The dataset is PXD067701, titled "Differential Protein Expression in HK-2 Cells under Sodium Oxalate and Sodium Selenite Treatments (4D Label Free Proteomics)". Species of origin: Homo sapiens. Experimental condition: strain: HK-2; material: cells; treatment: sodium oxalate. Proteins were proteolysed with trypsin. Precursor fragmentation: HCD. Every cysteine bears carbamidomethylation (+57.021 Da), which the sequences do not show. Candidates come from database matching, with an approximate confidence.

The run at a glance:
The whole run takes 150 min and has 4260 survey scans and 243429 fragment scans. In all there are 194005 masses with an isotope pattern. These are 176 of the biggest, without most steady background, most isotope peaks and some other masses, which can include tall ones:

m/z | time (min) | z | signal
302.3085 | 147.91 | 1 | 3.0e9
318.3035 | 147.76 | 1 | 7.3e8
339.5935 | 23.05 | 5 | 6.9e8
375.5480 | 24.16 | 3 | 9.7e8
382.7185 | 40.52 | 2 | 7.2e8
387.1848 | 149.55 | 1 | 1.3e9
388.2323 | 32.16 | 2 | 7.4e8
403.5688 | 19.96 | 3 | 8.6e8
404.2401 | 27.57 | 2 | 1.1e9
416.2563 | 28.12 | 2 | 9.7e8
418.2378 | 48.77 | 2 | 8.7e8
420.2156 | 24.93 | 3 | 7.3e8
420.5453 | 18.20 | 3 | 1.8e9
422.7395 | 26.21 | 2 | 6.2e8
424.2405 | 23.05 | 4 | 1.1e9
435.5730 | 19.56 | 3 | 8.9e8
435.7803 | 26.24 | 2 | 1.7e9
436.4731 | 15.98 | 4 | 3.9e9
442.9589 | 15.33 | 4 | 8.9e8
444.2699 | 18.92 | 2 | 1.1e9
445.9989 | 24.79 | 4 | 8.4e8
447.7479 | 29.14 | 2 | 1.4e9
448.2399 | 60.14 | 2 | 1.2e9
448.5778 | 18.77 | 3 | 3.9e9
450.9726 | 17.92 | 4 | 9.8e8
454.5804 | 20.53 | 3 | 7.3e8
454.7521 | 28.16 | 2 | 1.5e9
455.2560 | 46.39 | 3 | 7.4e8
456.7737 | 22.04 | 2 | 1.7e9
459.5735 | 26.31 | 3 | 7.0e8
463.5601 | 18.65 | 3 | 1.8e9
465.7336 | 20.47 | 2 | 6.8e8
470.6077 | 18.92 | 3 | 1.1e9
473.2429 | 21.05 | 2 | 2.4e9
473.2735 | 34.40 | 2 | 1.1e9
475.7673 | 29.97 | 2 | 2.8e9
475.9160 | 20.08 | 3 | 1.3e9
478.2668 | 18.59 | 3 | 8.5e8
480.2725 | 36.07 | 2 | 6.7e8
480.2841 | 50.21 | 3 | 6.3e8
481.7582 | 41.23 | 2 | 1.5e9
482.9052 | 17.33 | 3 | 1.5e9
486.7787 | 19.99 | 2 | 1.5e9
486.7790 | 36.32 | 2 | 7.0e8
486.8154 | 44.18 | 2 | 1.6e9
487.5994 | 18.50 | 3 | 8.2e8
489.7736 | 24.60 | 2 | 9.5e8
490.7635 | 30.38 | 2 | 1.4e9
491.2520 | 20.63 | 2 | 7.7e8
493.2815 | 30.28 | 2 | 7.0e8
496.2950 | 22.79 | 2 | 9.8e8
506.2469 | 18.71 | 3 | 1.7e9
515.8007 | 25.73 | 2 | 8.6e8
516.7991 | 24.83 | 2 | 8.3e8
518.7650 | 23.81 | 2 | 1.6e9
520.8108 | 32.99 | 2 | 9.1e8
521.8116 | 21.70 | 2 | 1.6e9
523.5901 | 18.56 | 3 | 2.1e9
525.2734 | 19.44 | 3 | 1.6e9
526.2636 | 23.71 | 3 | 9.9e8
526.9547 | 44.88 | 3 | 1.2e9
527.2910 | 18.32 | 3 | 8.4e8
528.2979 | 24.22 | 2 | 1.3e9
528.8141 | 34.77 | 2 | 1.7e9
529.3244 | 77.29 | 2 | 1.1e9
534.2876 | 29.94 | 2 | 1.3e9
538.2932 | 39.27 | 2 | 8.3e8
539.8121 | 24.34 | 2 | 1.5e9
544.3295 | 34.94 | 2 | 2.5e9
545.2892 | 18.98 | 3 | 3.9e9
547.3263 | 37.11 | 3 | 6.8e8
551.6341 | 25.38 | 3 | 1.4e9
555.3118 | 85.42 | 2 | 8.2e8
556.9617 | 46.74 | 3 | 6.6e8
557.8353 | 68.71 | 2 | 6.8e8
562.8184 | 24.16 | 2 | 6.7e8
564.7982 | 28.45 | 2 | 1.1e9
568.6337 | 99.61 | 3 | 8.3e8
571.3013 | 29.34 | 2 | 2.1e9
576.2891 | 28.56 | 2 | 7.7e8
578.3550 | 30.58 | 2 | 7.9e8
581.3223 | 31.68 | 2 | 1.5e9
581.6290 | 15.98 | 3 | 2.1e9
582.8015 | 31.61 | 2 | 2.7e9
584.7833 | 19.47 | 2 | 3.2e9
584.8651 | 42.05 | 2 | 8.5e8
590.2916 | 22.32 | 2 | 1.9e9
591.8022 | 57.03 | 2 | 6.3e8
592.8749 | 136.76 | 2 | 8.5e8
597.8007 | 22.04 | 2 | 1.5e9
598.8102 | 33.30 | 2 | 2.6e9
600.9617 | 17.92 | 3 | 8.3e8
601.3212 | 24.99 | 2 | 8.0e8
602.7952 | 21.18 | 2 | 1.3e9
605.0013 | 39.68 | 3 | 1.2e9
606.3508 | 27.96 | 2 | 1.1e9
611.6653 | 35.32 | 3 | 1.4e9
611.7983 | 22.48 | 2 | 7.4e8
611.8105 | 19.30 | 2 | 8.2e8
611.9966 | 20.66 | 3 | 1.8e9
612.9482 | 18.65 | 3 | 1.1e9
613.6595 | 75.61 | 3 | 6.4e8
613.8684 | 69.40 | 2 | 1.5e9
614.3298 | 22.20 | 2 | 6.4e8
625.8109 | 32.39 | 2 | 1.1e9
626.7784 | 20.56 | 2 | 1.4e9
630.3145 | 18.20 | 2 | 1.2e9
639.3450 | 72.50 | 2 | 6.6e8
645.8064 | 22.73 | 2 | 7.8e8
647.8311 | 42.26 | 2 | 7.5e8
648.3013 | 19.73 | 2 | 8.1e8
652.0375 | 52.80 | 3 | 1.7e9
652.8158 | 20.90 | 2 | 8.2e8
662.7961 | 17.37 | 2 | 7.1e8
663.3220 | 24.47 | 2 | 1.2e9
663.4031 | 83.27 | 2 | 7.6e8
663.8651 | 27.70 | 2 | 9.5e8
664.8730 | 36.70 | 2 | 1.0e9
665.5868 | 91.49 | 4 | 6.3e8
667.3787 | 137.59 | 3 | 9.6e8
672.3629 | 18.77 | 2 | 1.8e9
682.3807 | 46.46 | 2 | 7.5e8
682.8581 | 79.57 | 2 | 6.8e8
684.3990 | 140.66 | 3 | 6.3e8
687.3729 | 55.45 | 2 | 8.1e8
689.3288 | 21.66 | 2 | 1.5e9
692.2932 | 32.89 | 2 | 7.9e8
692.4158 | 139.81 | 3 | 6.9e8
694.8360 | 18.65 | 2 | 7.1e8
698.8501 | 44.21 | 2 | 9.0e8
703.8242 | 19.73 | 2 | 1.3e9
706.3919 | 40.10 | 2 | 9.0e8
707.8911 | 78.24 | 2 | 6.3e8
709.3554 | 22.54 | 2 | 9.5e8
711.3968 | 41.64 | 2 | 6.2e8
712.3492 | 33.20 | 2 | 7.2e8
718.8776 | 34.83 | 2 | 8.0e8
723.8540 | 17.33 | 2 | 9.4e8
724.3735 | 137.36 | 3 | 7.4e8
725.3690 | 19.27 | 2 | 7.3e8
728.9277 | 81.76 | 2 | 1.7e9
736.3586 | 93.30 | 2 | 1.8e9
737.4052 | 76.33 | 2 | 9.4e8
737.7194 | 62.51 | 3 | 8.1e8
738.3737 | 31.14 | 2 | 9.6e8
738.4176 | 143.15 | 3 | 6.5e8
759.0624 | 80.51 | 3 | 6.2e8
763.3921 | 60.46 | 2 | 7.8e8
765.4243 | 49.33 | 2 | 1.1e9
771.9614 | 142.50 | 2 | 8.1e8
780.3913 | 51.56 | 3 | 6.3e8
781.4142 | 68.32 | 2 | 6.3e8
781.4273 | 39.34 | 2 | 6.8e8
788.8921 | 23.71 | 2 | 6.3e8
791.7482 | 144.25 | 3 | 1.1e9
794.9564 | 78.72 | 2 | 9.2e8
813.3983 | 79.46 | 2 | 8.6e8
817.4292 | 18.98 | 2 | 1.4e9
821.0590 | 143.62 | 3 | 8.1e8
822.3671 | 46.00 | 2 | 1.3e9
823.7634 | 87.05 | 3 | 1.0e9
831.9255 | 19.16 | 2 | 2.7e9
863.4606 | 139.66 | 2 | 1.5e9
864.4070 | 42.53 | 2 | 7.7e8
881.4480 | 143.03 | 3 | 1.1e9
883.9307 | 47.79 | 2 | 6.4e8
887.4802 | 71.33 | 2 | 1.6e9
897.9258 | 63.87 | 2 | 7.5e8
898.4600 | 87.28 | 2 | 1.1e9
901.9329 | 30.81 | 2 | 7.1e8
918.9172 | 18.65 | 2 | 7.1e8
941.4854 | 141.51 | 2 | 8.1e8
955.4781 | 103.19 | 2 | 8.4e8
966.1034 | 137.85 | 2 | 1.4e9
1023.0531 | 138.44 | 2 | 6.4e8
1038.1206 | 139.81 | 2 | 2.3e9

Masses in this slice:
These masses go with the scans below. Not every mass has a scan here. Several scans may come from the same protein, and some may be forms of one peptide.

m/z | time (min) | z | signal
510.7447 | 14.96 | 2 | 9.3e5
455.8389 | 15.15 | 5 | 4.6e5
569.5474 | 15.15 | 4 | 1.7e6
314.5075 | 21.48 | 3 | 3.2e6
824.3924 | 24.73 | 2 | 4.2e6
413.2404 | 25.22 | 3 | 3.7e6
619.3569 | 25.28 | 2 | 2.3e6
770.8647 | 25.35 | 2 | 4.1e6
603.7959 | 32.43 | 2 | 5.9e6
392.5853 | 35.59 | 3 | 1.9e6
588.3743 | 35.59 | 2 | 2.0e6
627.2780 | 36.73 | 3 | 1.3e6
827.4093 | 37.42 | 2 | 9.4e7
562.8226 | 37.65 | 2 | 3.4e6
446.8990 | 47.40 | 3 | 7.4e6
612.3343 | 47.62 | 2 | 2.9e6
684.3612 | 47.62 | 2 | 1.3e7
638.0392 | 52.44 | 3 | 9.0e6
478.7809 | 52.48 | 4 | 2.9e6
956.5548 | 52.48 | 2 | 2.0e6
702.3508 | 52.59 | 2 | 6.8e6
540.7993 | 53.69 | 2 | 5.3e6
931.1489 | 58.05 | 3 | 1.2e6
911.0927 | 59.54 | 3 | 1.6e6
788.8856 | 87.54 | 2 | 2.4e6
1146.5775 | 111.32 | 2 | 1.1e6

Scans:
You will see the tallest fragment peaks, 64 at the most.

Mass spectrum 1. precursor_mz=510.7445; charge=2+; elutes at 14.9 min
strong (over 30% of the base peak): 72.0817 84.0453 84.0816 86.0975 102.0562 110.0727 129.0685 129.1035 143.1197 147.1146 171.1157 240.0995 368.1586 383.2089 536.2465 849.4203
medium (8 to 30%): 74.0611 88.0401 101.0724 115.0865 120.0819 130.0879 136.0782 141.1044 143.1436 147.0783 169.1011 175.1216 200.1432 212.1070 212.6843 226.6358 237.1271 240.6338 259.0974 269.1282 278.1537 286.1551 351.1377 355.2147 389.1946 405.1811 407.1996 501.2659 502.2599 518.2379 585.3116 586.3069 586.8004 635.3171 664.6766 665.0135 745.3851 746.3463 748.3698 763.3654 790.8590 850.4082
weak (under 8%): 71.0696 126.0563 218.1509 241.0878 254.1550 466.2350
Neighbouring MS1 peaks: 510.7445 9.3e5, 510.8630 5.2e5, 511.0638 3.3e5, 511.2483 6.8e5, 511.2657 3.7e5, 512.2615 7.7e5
Proposed peptide: EQQVEEMK
Certainty: 0.99
Protein: Myosin-9 (MYH9, P35579)
Marked peaks:
mz,ion
129.1035,y1-H2O
84.0816,Imm-K-NH3
72.0817,Imm-V
84.0453,Imm-E-H2O
147.1146,y1
536.2465,y4
240.0995,b2-H2O
102.0562,a1
368.1586,b3-H2O
278.1537,y2
101.0724,Imm-Q
635.3171,y5
130.0879,y1-NH3
763.3654,y6
407.1996,y3
746.3463,y6-NH3
389.1946,y3-H2O
518.2379,y4-H2O
241.0878,b2-NH3

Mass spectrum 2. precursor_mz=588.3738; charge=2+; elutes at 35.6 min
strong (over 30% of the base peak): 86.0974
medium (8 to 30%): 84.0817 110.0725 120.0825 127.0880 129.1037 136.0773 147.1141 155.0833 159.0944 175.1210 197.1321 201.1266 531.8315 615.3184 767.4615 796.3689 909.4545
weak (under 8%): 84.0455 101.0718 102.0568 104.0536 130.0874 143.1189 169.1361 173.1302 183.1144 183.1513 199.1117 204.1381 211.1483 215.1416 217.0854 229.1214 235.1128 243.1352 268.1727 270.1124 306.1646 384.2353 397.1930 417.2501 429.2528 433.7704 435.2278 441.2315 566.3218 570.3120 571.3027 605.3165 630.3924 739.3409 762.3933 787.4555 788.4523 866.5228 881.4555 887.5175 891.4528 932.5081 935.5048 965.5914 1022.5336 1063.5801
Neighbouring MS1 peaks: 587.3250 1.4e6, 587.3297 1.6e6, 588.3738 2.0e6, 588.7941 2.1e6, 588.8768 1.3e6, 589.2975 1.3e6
Proposed peptide: IPVVHQLLTR
Certainty: 0.85
Protein: Glycylpeptide N-tetradecanoyltransferase 1 (NMT1, P30419)
Marked peaks:
mz,ion
86.0974,Imm-L/I
531.8315,y9^2
110.0725,Imm-H
175.1210,y1
767.4615,y6
211.1483,b2
84.0455,Imm-Q-NH3
866.5228,y7
183.1513,a2
101.0718,Imm-Q
630.3924,y5
965.5914,y8
384.2353,y6^2
433.7704,y7^2

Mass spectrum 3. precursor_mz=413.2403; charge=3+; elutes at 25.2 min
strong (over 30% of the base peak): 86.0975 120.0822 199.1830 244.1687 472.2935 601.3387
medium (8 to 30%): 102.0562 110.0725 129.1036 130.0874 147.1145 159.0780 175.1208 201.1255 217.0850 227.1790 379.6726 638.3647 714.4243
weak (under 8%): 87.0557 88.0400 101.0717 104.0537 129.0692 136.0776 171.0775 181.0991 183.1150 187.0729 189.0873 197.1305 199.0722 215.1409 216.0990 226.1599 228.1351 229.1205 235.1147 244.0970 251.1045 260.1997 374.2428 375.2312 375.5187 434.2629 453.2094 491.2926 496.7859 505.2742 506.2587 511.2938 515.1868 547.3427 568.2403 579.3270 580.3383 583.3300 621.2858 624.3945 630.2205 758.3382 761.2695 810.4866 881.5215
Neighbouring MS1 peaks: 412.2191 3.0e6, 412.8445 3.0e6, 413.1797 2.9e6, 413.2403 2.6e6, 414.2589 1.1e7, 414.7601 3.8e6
Proposed peptide: LNEASVLHNLK
Certainty: 0.98
Protein: Myosin-9 (MYH9, P35579) (or a close relative)
Marked peaks:
mz,ion
86.0975,Imm-L/I
147.1145,y1
129.1036,y1-H2O
110.0725,Imm-H
102.0562,Imm-E
130.0874,y1-NH3
624.3945,y5
260.1997,y2
511.2938,y4
810.4866,y7
881.5215,y8
228.1351,b2
87.0557,Imm-N
496.7859,y9-H2O^2
374.2428,y3

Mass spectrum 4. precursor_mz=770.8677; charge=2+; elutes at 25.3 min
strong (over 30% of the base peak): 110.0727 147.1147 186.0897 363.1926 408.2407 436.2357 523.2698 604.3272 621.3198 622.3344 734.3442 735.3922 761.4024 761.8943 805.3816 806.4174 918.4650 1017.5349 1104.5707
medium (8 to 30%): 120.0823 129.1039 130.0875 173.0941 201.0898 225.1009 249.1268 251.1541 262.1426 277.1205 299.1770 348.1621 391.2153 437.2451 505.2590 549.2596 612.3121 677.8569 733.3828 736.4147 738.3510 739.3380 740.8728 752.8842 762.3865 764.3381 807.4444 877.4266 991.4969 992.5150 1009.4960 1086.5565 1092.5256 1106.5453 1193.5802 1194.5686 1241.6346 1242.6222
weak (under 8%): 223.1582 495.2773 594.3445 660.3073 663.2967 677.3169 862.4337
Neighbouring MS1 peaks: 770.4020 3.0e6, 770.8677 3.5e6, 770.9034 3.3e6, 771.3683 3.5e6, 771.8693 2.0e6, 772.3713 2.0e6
Proposed peptide: AEFTTNLTEEEEK
Certainty: 0.85
Protein: Myosin-9 (MYH9, P35579)
Marked peaks:
mz,ion
147.1147,y1
120.0823,Imm-F
129.1039,y1-H2O
201.0898,b2
764.3381,y6
130.0875,y1-NH3
1092.5256,y9
173.0941,a2
1193.5802,y10
348.1621,b3
877.4266,y7
663.2967,y5

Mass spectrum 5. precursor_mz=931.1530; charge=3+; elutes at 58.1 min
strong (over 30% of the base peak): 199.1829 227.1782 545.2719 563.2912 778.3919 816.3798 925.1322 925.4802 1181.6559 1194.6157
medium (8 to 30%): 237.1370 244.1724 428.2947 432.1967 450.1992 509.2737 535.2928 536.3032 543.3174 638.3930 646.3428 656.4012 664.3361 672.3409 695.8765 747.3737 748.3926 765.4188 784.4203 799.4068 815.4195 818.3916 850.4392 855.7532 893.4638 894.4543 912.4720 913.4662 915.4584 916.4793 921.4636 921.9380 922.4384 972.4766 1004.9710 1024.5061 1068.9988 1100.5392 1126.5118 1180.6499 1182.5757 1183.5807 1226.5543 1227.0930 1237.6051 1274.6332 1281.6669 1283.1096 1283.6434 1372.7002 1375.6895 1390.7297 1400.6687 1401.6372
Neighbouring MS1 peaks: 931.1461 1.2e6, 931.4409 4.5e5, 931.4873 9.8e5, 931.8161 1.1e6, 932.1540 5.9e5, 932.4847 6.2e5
Proposed peptide: LILSLDKDTYEETGLQGHPSQFSGR
Certainty: 0.90
Protein: Ribonuclease P protein subunit p40 (RPP40, O75818)
Marked peaks:
mz,ion
778.3919,y7
925.4802,prec-NH3^3
199.1829,a2
227.1782,b2
925.1322,prec-H2O^3
972.4766,y9
1226.5543,y22^2
450.1992,SQFS internal
1126.5118,y20^2
855.7532,y23^3
1100.5392,y10
1274.6332,b11-NH3
646.3428,b11^2
1283.1096,y23^2
1004.9710,y18^2
1068.9988,y19^2
915.4584,y8

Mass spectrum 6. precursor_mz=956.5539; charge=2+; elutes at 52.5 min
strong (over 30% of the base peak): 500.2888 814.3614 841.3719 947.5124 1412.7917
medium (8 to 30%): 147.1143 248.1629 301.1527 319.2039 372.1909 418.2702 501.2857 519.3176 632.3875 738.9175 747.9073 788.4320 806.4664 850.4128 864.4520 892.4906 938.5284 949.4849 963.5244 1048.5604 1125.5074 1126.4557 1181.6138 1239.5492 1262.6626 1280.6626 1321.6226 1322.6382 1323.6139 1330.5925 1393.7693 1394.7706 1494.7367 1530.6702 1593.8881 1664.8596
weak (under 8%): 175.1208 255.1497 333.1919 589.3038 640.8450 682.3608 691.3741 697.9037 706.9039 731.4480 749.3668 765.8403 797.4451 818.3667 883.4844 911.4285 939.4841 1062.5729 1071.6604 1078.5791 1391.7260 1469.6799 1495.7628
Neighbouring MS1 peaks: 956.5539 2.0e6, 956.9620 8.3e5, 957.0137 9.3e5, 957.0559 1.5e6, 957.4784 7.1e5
Proposed peptide: KGDAKPEDNLLVLTVATK
Certainty: 0.99
Protein: Procollagen-lysine,2-oxoglutarate 5-dioxygenase 1 (PLOD1, Q02809)
Marked peaks:
mz,ion
1412.7917,y13
500.2888,b5
248.1629,y2
418.2702,y4
372.1909,b4
319.2039,y3
738.9175,b14-H2O^2
301.1527,b3
1280.6626,b12
519.3176,y5
147.1143,y1
892.4906,y17^2
788.4320,b15-H2O^2
1394.7706,y13-H2O
1593.8881,b15
632.3875,y6
806.4664,y15^2
1181.6138,b11
747.9073,b14^2
1262.6626,b12-H2O
1393.7693,b13
640.8450,b12^2
706.9039,y13^2
1071.6604,y10
883.4844,b17^2
797.4451,b15^2
697.9037,y13-H2O^2

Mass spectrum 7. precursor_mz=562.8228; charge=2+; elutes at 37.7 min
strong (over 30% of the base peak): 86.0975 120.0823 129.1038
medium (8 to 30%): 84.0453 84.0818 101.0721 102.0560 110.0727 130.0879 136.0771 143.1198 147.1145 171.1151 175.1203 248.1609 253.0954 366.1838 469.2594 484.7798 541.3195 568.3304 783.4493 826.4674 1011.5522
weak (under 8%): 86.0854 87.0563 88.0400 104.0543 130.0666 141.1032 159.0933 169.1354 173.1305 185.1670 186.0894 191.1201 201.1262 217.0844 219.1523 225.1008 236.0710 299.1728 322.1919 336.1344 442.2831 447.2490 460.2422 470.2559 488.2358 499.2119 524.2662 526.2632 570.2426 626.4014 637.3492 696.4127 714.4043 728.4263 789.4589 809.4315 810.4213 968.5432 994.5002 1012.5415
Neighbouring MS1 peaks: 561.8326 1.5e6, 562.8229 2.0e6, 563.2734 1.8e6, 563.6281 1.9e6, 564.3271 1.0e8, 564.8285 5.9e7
Proposed peptide: IGQSK[+43.0058]VFFR
Certainty: 0.90
Protein: Myosin-9 (MYH9, P35579)
Marked peaks:
mz,ion
86.0975,Imm-L/I
120.0823,Imm-F
101.0721,Imm-Q
469.2594,y3
175.1203,y1
143.1198,a2
84.0453,Imm-Q-NH3
568.3304,y4
1011.5522,y8
826.4674,y6
171.1151,b2
809.4315,y6-NH3
322.1919,y2
299.1728,b3

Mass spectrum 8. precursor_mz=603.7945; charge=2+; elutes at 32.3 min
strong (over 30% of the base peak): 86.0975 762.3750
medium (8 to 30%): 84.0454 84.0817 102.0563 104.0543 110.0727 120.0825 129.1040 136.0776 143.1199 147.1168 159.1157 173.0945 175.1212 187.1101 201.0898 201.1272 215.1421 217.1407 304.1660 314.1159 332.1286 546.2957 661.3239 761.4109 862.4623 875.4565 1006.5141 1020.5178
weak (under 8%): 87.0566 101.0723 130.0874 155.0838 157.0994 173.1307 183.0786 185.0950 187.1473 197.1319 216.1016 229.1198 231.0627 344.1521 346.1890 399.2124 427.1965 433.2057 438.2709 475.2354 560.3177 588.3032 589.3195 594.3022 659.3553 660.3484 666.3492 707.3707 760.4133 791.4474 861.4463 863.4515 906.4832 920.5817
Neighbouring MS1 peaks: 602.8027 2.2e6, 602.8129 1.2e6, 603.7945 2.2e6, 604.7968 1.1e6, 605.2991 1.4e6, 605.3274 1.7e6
Proposed peptide: EAMITDLEER
Certainty: 0.99
Protein: Myosin-9 (MYH9, P35579)
Marked peaks:
mz,ion
86.0975,Imm-L/I
762.3750,y6
201.0898,b2
104.0543,Imm-M
875.4565,y7
661.3239,y5
546.2957,y4
175.1212,y1
173.0945,a2
102.0563,a1
332.1286,b3
201.1272,DL-CO internal
215.1421,IT internal
84.0454,Imm-E-H2O
304.1660,y2
183.0786,b2-H2O
229.1198,DL internal
197.1319,IT-H2O internal
187.1473,IT-CO internal
433.2057,y3

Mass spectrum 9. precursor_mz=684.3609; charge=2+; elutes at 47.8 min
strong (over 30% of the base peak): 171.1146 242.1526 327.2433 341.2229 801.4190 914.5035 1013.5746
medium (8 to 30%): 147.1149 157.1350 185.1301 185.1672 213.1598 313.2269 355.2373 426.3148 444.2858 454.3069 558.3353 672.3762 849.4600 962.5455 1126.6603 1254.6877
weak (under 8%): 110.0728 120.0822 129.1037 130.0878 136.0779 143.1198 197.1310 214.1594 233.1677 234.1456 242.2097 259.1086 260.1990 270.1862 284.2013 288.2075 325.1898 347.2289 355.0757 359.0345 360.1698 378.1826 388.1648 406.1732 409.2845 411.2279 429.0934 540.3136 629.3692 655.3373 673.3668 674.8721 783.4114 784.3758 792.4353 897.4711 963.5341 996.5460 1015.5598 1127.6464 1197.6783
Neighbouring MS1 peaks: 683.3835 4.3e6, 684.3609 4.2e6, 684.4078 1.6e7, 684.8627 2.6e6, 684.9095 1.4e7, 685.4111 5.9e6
Proposed peptide: GSGGFIGYAPNLSK
Certainty: 0.90
Protein: Procollagen-lysine,2-oxoglutarate 5-dioxygenase 1 (PLOD1, Q02809)
Marked peaks:
mz,ion
849.4600,y8
558.3353,y5
962.5455,y9
147.1149,y1
120.0822,Imm-F
629.3692,y6
129.1037,y1-H2O
378.1826,a5
388.1648,b5-H2O
130.0878,y1-NH3
792.4353,y7
259.1086,b4
347.2289,y3
136.0779,Imm-Y
234.1456,y2
406.1732,b5
540.3136,y5-H2O

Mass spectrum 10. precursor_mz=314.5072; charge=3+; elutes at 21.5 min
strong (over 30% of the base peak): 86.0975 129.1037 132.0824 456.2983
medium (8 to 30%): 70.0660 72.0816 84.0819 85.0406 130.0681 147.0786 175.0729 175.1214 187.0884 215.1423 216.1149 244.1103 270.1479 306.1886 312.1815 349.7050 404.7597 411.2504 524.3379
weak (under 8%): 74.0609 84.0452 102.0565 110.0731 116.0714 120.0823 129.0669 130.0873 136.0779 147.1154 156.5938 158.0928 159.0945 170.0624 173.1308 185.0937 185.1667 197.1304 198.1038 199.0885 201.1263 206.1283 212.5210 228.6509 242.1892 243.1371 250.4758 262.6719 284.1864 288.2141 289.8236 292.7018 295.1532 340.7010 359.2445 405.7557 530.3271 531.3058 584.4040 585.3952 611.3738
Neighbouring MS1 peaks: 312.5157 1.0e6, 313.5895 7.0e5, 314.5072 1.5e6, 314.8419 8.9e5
Proposed peptide: GWSSLVHR
Certainty: 0.99
Protein: Mitofusin-1 (MFN1, Q8IWA4)
Marked peaks:
mz,ion
86.0975,Imm-L/I
411.2504,y3
216.1149,a2
312.1815,y2
175.1214,y1
524.3379,y4
72.0816,Imm-V
147.0786,SS-CO internal
244.1103,b2
349.7050,y6^2
175.0729,SS internal
306.1886,y5^2
262.6719,y4^2
173.1308,SL-CO internal
159.0945,Imm-W
611.3738,y5
110.0731,Imm-H
201.1263,SL internal
340.7010,y6-H2O^2
206.1283,y3^2
156.5938,y2^2
158.0928,y1-NH3
295.1532,y2-NH3

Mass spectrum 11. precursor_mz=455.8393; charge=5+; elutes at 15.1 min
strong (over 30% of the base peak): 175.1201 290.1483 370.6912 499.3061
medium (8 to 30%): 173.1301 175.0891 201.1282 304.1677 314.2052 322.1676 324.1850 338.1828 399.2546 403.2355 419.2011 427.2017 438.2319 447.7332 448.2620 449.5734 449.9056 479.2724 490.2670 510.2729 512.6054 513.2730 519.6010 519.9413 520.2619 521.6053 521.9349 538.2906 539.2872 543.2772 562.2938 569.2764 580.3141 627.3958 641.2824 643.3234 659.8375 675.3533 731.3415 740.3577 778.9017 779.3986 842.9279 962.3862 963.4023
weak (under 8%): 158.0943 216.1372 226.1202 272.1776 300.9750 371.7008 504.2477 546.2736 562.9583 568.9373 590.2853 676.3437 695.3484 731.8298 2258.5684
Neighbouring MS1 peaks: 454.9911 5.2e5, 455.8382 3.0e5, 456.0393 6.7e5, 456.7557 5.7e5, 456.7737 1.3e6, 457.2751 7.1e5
Proposed peptide: FRPHHPEERPTTAAGTSLDR
Certainty: 0.90
Protein: Glypican-4 (GPC4, O75487)
Marked peaks:
mz,ion
175.1201,y1
290.1483,y2
490.2670,y4
543.2772,b14^3
403.2355,y3
538.2906,b4
562.2938,b15^3
675.3533,b5
519.6010,b13^3
842.9279,b15^2
338.1828,b5^2
779.3986,b13^2 iso1
778.9017,b13^2
158.0943,y1-NH3

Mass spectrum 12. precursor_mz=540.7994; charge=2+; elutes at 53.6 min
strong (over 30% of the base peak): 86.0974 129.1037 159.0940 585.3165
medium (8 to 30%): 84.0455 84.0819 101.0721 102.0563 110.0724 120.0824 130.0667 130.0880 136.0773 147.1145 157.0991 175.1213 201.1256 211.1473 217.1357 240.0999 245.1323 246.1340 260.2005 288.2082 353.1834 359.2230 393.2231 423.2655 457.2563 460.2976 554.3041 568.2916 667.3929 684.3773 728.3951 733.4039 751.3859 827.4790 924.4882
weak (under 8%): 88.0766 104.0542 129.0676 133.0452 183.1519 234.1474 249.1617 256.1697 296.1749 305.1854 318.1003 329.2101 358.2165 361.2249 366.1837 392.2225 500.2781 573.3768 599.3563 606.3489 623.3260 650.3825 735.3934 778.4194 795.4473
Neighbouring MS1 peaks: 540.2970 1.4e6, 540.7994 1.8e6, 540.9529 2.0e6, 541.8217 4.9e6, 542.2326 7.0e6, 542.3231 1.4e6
Proposed peptide: GVEQLMYIK
Certainty: 0.99
Protein: Protein FAM50A (FAM50A, Q14320)
Marked peaks:
mz,ion
86.0974,Imm-L/I
129.1037,a2
157.0991,b2
147.1145,y1
136.0773,Imm-Y
667.3929,y5
924.4882,y7
423.2655,y3
84.0455,Imm-E-H2O
84.0819,Imm-K-NH3
554.3041,y4
102.0563,Imm-E
260.2005,y2
101.0721,Imm-Q
130.0880,y1-NH3
104.0542,Imm-M
795.4473,y6
778.4194,y6-NH3

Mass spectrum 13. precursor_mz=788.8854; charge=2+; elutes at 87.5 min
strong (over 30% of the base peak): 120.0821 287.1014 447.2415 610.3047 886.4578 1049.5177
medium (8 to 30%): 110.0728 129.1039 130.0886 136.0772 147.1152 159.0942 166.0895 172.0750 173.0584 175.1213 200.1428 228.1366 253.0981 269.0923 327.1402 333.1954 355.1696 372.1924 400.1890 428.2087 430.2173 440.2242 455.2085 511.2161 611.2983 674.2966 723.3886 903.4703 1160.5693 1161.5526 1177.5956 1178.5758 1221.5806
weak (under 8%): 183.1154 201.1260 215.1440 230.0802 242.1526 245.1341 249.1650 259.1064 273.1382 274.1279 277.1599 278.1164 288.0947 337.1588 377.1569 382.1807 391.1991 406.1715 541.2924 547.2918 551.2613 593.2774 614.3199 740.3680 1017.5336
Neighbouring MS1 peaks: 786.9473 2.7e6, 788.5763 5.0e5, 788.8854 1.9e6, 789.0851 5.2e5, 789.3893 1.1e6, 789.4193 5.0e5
Proposed peptide: DGNLQYYLYNWK
Certainty: 0.99
Protein: Glycylpeptide N-tetradecanoyltransferase 1 (NMT1, P30419)
Marked peaks:
mz,ion
287.1014,b3
1049.5177,y7
610.3047,y4
886.4578,y6
447.2415,y3
136.0772,Imm-Y
723.3886,y5
173.0584,b2
400.1890,b4
333.1954,y2
1177.5956,y8
147.1152,y1
159.0942,Imm-W
1160.5693,y8-NH3
129.1039,y1-H2O
511.2161,b5-NH3
269.0923,b3-H2O
200.1428,NL-CO internal
372.1924,a4
440.2242,YYL internal
172.0750,GN internal
228.1366,NL internal
430.2173,y3-NH3
327.1402,YY internal
130.0886,y1-NH3
674.2966,b6-NH3
391.1991,LYN internal
242.1526,LQ internal
277.1599,YL internal
259.1064,a3
249.1650,YL-CO internal
382.1807,b4-H2O
278.1164,YN internal
593.2774,y4-NH3

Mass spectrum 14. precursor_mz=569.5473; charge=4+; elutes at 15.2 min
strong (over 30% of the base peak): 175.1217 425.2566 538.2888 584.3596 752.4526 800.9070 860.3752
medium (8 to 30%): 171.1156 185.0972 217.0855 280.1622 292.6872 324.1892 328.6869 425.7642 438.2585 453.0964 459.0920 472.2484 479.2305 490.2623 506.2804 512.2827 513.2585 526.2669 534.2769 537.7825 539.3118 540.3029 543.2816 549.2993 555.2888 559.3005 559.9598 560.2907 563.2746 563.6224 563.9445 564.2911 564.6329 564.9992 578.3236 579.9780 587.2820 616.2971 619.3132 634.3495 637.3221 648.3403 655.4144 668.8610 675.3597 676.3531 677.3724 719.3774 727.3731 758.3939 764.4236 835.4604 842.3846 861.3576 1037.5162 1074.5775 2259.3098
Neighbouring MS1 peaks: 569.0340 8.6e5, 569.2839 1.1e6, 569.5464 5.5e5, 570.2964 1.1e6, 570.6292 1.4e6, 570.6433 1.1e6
Same neutral mass as scan 11, in a different charge state and at about the same time. Shared peaks include that scan's b4, b5, b14^3, y1 and y4.
Proposed peptide: FRPHHPEERPTTAAGTSLDR
Certainty: 0.90
Protein: Glypican-4 (GPC4, O75487)
Marked peaks:
mz,ion
800.9070,y15^2
538.2888,b4
175.1217,y1
675.3597,b5
648.3403,y6
719.3774,y7
534.2769,y15^3
543.2816,b14^3
490.2623,y4

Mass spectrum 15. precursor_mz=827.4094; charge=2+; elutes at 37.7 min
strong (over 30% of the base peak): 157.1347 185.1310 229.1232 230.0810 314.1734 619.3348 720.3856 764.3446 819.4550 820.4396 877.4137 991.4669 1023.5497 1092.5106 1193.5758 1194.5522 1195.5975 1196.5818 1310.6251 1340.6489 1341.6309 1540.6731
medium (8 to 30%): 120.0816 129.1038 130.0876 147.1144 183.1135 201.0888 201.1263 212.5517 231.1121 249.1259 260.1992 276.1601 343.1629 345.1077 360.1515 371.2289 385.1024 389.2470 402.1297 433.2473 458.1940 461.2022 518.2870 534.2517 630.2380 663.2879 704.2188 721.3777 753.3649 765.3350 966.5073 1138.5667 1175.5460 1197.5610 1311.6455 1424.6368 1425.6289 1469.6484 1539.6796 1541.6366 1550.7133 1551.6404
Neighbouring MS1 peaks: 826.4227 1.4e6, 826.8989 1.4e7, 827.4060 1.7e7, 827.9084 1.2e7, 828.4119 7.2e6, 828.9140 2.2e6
Relative to scan 4, this peptide measures about 113.08 Da heavier. Recurring here: that scan's y1, y5, y6, y7, y9 and y10. Moved by the same mass: scan 4's b2 to 314.1734 (b3 here).
Proposed peptide: IAEFTTNLTEEEEK
Certainty: 0.99
Protein: Myosin-9 (MYH9, P35579)
Marked peaks:
mz,ion
185.1310,b2
1193.5758,y10
1092.5106,y9
764.3446,y6
1340.6489,y11
157.1347,a2
314.1734,b3
991.4669,y8
877.4137,y7
1540.6731,y13
147.1144,y1
120.0816,Imm-F
663.2879,y5
1469.6484,y12
534.2517,y4
129.1038,y1-H2O
130.0876,y1-NH3
1175.5460,y10-H2O
276.1601,y2
Another precursor seems to contribute: IDNDGDGFVTTEELK, 2+, precursor 826.90. Ions: y2 260.1992, b3 343.1629, b4 458.1940, y4 518.2870, y5 619.3348, b6 630.2380, y6 720.3856, y7 819.4550, y9 1023.5497, y10 1138.5667, y11 1195.5975, y12 1310.6251

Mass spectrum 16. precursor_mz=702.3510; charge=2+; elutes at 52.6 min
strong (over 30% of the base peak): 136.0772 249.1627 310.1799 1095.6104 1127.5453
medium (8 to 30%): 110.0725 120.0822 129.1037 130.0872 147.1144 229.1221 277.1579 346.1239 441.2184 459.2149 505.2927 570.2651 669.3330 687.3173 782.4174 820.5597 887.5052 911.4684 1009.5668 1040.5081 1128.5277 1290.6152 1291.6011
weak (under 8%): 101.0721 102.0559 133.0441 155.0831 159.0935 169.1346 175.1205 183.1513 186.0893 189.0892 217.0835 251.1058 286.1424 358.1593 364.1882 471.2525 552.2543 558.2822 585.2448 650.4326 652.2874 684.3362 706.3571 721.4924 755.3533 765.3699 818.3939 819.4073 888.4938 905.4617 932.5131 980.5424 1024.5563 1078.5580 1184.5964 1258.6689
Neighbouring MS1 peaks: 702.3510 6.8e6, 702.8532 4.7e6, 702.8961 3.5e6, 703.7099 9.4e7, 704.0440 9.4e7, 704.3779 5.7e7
Proposed peptide: IYSEEIVEMYK
Certainty: 0.99
Protein: Myosin-9 (MYH9, P35579)
Marked peaks:
mz,ion
136.0772,Imm-Y
249.1627,a2
1127.5453,y9
310.1799,y2
277.1579,b2
147.1144,y1
570.2651,y4
129.1037,y1-H2O
669.3330,y5
1290.6152,y10
441.2184,y3
911.4684,y7
782.4174,y6
1040.5081,y8
130.0872,y1-NH3
459.2149,SEEI internal
229.1221,VE internal
217.0835,SE internal
251.1058,YS internal
364.1882,b3
189.0892,SE-CO internal
552.2543,y4-H2O
471.2525,EEIV internal
102.0559,Imm-E

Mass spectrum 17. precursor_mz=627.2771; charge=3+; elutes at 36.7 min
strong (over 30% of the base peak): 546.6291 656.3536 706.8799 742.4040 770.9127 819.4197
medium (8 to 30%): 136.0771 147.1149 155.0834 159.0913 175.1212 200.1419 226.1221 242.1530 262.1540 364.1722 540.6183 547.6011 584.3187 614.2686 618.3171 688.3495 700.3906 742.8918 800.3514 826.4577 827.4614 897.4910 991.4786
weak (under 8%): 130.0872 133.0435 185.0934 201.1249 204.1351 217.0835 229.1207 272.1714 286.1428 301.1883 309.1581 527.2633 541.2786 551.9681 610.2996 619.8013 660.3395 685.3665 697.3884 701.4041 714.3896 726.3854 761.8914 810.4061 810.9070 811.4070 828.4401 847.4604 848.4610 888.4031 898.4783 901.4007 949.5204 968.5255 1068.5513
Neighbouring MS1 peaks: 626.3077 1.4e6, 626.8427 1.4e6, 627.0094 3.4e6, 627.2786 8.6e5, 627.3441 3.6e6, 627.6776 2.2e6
Proposed peptide: TGERPFMCTWSYCGK
Certainty: 0.90
Protein: Transcription factor Sp1 (SP1, P08047)
Marked peaks:
mz,ion
614.2686,y5
147.1149,y1
136.0771,Imm-Y
800.3514,y6
688.3495,b6
159.0913,Imm-W
364.1722,y3
901.4007,y7
541.2786,b5
133.0435,Imm-C(cam)
130.0872,y1-NH3
204.1351,y2

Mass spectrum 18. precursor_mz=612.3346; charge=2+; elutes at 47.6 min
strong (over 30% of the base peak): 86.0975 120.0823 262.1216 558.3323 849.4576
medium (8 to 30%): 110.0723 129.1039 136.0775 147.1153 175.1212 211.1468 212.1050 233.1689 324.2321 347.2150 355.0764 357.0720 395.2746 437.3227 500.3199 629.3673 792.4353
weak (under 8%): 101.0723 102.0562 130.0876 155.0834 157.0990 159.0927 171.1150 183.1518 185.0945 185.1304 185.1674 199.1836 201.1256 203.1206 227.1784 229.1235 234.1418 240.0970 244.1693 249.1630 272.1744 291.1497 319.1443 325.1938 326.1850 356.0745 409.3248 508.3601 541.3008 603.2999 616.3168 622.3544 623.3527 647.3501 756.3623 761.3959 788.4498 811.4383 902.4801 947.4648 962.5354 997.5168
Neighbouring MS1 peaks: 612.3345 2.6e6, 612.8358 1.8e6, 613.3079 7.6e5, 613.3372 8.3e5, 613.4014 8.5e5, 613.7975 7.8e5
Against scan 9, this peptide measures about 144.05 Da lighter. The two peak together, so the shorter may have broken off the longer in the ion source. The peaks in common include that scan's y1, y5, y6, y7, y8 and y9. Shifted by that mass: that scan's b5 to 262.1216 (b3 here).
Proposed peptide: GGFIGYAPNLSK
Certainty: 0.99
Protein: Procollagen-lysine,2-oxoglutarate 5-dioxygenase 1 (PLOD1, Q02809)
Marked peaks:
mz,ion
86.0975,Imm-L/I
120.0823,Imm-F
849.4576,y8
262.1216,b3
558.3323,y5
136.0775,Imm-Y
629.3673,y6
792.4353,y7
129.1039,y1-H2O
147.1153,y1
212.1050,PN internal
962.5354,y9
325.1938,PNL internal
171.1150,IG internal
130.0876,y1-NH3
541.3008,y5-NH3
201.1256,LS internal

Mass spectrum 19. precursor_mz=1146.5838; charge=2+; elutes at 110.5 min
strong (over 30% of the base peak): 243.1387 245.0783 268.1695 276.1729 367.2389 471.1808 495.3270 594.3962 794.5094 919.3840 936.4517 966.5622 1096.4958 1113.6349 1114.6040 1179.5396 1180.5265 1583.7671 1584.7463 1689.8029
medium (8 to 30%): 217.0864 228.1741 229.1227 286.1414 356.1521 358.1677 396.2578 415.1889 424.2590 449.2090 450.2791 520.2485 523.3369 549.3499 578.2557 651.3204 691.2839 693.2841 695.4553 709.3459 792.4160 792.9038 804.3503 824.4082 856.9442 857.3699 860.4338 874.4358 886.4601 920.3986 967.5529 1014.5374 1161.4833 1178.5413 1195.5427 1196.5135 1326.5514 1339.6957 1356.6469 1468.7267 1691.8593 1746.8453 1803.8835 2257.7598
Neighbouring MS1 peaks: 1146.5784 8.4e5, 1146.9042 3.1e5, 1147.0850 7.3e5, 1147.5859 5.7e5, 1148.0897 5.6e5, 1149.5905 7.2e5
Proposed peptide: VKPAVVTVGDFPEEDYGLDEI
Certainty: 0.99
Protein: Tubulin-folding cofactor B (TBCB, Q99426)
Marked peaks:
mz,ion
1113.6349,b11
243.1387,y2-H2O
966.5622,b10
1583.7671,b15
495.3270,b5
594.3962,b6
794.5094,b8
1746.8453,b16
286.1414,GLD internal
709.3459,y6
1326.5514,y11
695.4553,b7
792.4160,b15^2
1803.8835,b17
358.1677,y3-H2O
228.1741,b2
1161.4833,y10-H2O
396.2578,b4

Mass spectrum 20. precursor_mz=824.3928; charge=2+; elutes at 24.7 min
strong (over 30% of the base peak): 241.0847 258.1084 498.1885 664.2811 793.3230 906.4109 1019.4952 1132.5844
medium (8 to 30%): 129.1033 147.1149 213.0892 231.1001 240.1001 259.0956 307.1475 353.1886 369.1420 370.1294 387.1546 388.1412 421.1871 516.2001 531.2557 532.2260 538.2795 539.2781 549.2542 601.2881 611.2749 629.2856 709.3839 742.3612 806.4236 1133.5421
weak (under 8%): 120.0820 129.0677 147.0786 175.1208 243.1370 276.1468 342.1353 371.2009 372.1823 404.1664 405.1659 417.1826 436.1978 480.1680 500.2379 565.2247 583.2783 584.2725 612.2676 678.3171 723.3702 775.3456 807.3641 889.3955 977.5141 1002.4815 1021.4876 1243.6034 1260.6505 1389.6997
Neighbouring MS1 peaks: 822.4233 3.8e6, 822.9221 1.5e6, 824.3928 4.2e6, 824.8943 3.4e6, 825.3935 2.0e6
Proposed peptide: EEEQIILEDQNCK
Certainty: 0.99
Protein: Myosin-9 (MYH9, P35579)
Marked peaks:
mz,ion
1019.4952,y8
906.4109,y7
793.3230,y6
498.1885,b4-H2O
664.2811,y5
241.0847,b2-H2O
1132.5844,y9
370.1294,b3-H2O
629.2856,b5
516.2001,b4
611.2749,b5-H2O
259.0956,b2
387.1546,EEQ internal
421.1871,y3
549.2542,y4
307.1475,y2
231.1001,a2
388.1412,b3
129.1033,y1-H2O
147.1149,y1
532.2260,y4-NH3
601.2881,a5
1260.6505,y10
243.1370,LE internal
404.1664,y3-NH3
500.2379,EEQI internal
1243.6034,y10-NH3

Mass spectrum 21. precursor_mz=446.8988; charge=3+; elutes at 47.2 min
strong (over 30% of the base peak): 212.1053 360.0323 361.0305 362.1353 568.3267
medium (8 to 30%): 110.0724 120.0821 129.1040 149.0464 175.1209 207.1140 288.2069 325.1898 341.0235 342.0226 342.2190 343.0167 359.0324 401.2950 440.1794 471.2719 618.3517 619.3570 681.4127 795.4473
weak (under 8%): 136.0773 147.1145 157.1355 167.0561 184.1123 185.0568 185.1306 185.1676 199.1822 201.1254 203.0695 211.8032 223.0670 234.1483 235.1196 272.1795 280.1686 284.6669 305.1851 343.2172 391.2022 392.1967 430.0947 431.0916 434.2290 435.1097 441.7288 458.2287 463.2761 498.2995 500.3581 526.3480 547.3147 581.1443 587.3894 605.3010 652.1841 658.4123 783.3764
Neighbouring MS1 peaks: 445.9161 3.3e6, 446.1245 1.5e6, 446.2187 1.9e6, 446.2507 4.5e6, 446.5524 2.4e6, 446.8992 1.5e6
Proposed peptide: unassigned

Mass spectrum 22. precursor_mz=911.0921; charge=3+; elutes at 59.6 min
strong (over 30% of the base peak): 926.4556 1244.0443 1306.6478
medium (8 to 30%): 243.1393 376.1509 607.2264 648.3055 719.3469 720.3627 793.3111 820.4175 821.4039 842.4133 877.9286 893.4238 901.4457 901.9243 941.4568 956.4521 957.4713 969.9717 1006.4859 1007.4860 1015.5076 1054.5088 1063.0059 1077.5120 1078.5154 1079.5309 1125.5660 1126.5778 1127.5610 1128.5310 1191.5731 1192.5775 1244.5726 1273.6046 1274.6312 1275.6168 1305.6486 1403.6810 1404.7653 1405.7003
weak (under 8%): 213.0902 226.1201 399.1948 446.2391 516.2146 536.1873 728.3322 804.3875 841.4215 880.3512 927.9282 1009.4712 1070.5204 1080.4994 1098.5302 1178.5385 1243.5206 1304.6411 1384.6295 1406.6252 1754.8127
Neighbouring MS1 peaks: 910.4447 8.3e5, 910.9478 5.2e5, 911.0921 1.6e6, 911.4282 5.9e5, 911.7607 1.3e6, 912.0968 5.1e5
Proposed peptide: DPYCAWSPPTATCVALHQTESPSR
Certainty: 0.99
Protein: Semaphorin-4D (SEMA4D, Q92854)
Marked peaks:
mz,ion
926.4556,y17^2
969.9717,y18^2
607.2264,b5
376.1509,b3
941.4568,y8
877.9286,y16^2
1054.5088,y9
1125.5660,y10
1063.0059,y19^2
793.3111,b6
536.1873,b4
804.3875,y7
1098.5302,y20^2
446.2391,y4
213.0902,b2
1178.5385,y21^2

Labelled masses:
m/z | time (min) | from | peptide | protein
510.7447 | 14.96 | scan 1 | EQQVEEMK | MYH9
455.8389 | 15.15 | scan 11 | FRPHHPEERPTTAAGTSLDR | GPC4
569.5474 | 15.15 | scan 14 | FRPHHPEERPTTAAGTSLDR | GPC4
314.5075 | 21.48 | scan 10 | GWSSLVHR | MFN1
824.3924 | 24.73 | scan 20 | EEEQIILEDQNCK | MYH9
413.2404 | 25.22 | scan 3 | LNEASVLHNLK | MYH9 (or a close relative)
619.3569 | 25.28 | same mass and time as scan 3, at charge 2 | LNEASVLHNLK | MYH9 (or a close relative)
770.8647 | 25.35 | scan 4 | AEFTTNLTEEEEK | MYH9
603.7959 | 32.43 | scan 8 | EAMITDLEER | MYH9
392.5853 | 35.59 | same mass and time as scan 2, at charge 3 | IPVVHQLLTR | NMT1
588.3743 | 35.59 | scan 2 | IPVVHQLLTR | NMT1
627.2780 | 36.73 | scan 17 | TGERPFMCTWSYCGK | SP1
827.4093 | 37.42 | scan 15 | IAEFTTNLTEEEEK | MYH9
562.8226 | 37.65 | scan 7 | IGQSK[+43.0058]VFFR | MYH9
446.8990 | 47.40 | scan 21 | unassigned | -
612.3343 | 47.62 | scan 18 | GGFIGYAPNLSK | PLOD1
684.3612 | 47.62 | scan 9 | GSGGFIGYAPNLSK | PLOD1
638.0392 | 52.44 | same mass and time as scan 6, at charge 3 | KGDAKPEDNLLVLTVATK | PLOD1
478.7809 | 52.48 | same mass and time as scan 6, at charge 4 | KGDAKPEDNLLVLTVATK | PLOD1
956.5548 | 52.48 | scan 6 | KGDAKPEDNLLVLTVATK | PLOD1
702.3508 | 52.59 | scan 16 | IYSEEIVEMYK | MYH9
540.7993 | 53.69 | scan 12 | GVEQLMYIK | FAM50A
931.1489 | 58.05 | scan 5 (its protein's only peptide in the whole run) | LILSLDKDTYEETGLQGHPSQFSGR | RPP40 (rests on one peptide)
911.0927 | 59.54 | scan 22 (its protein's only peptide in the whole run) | DPYCAWSPPTATCVALHQTESPSR | SEMA4D (rests on one peptide)
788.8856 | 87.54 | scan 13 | DGNLQYYLYNWK | NMT1
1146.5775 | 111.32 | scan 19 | VKPAVVTVGDFPEEDYGLDEI | TBCB

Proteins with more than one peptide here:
- Scans 1, 3, 4, 7, 8, 15, 16 and 20: 8 peptides of Myosin-9 (MYH9, P35579). These scans cover residues 92-102, 129-139, 756-764, 977-989, 1001-1014, 1026-1035 and 1531-1538 of its 1960 residues. 1 of the peptides could also come from a close relative.
- Scans 2 and 13: 2 peptides of Glycylpeptide N-tetradecanoyltransferase 1 (NMT1, P30419). These scans cover residues 346-355 and 471-482 of its 496 residues.
- Scans 6, 9 and 18: 3 peptides of Procollagen-lysine,2-oxoglutarate 5-dioxygenase 1 (PLOD1, Q02809). These scans cover residues 19-36 and 153-166 of its 727 residues.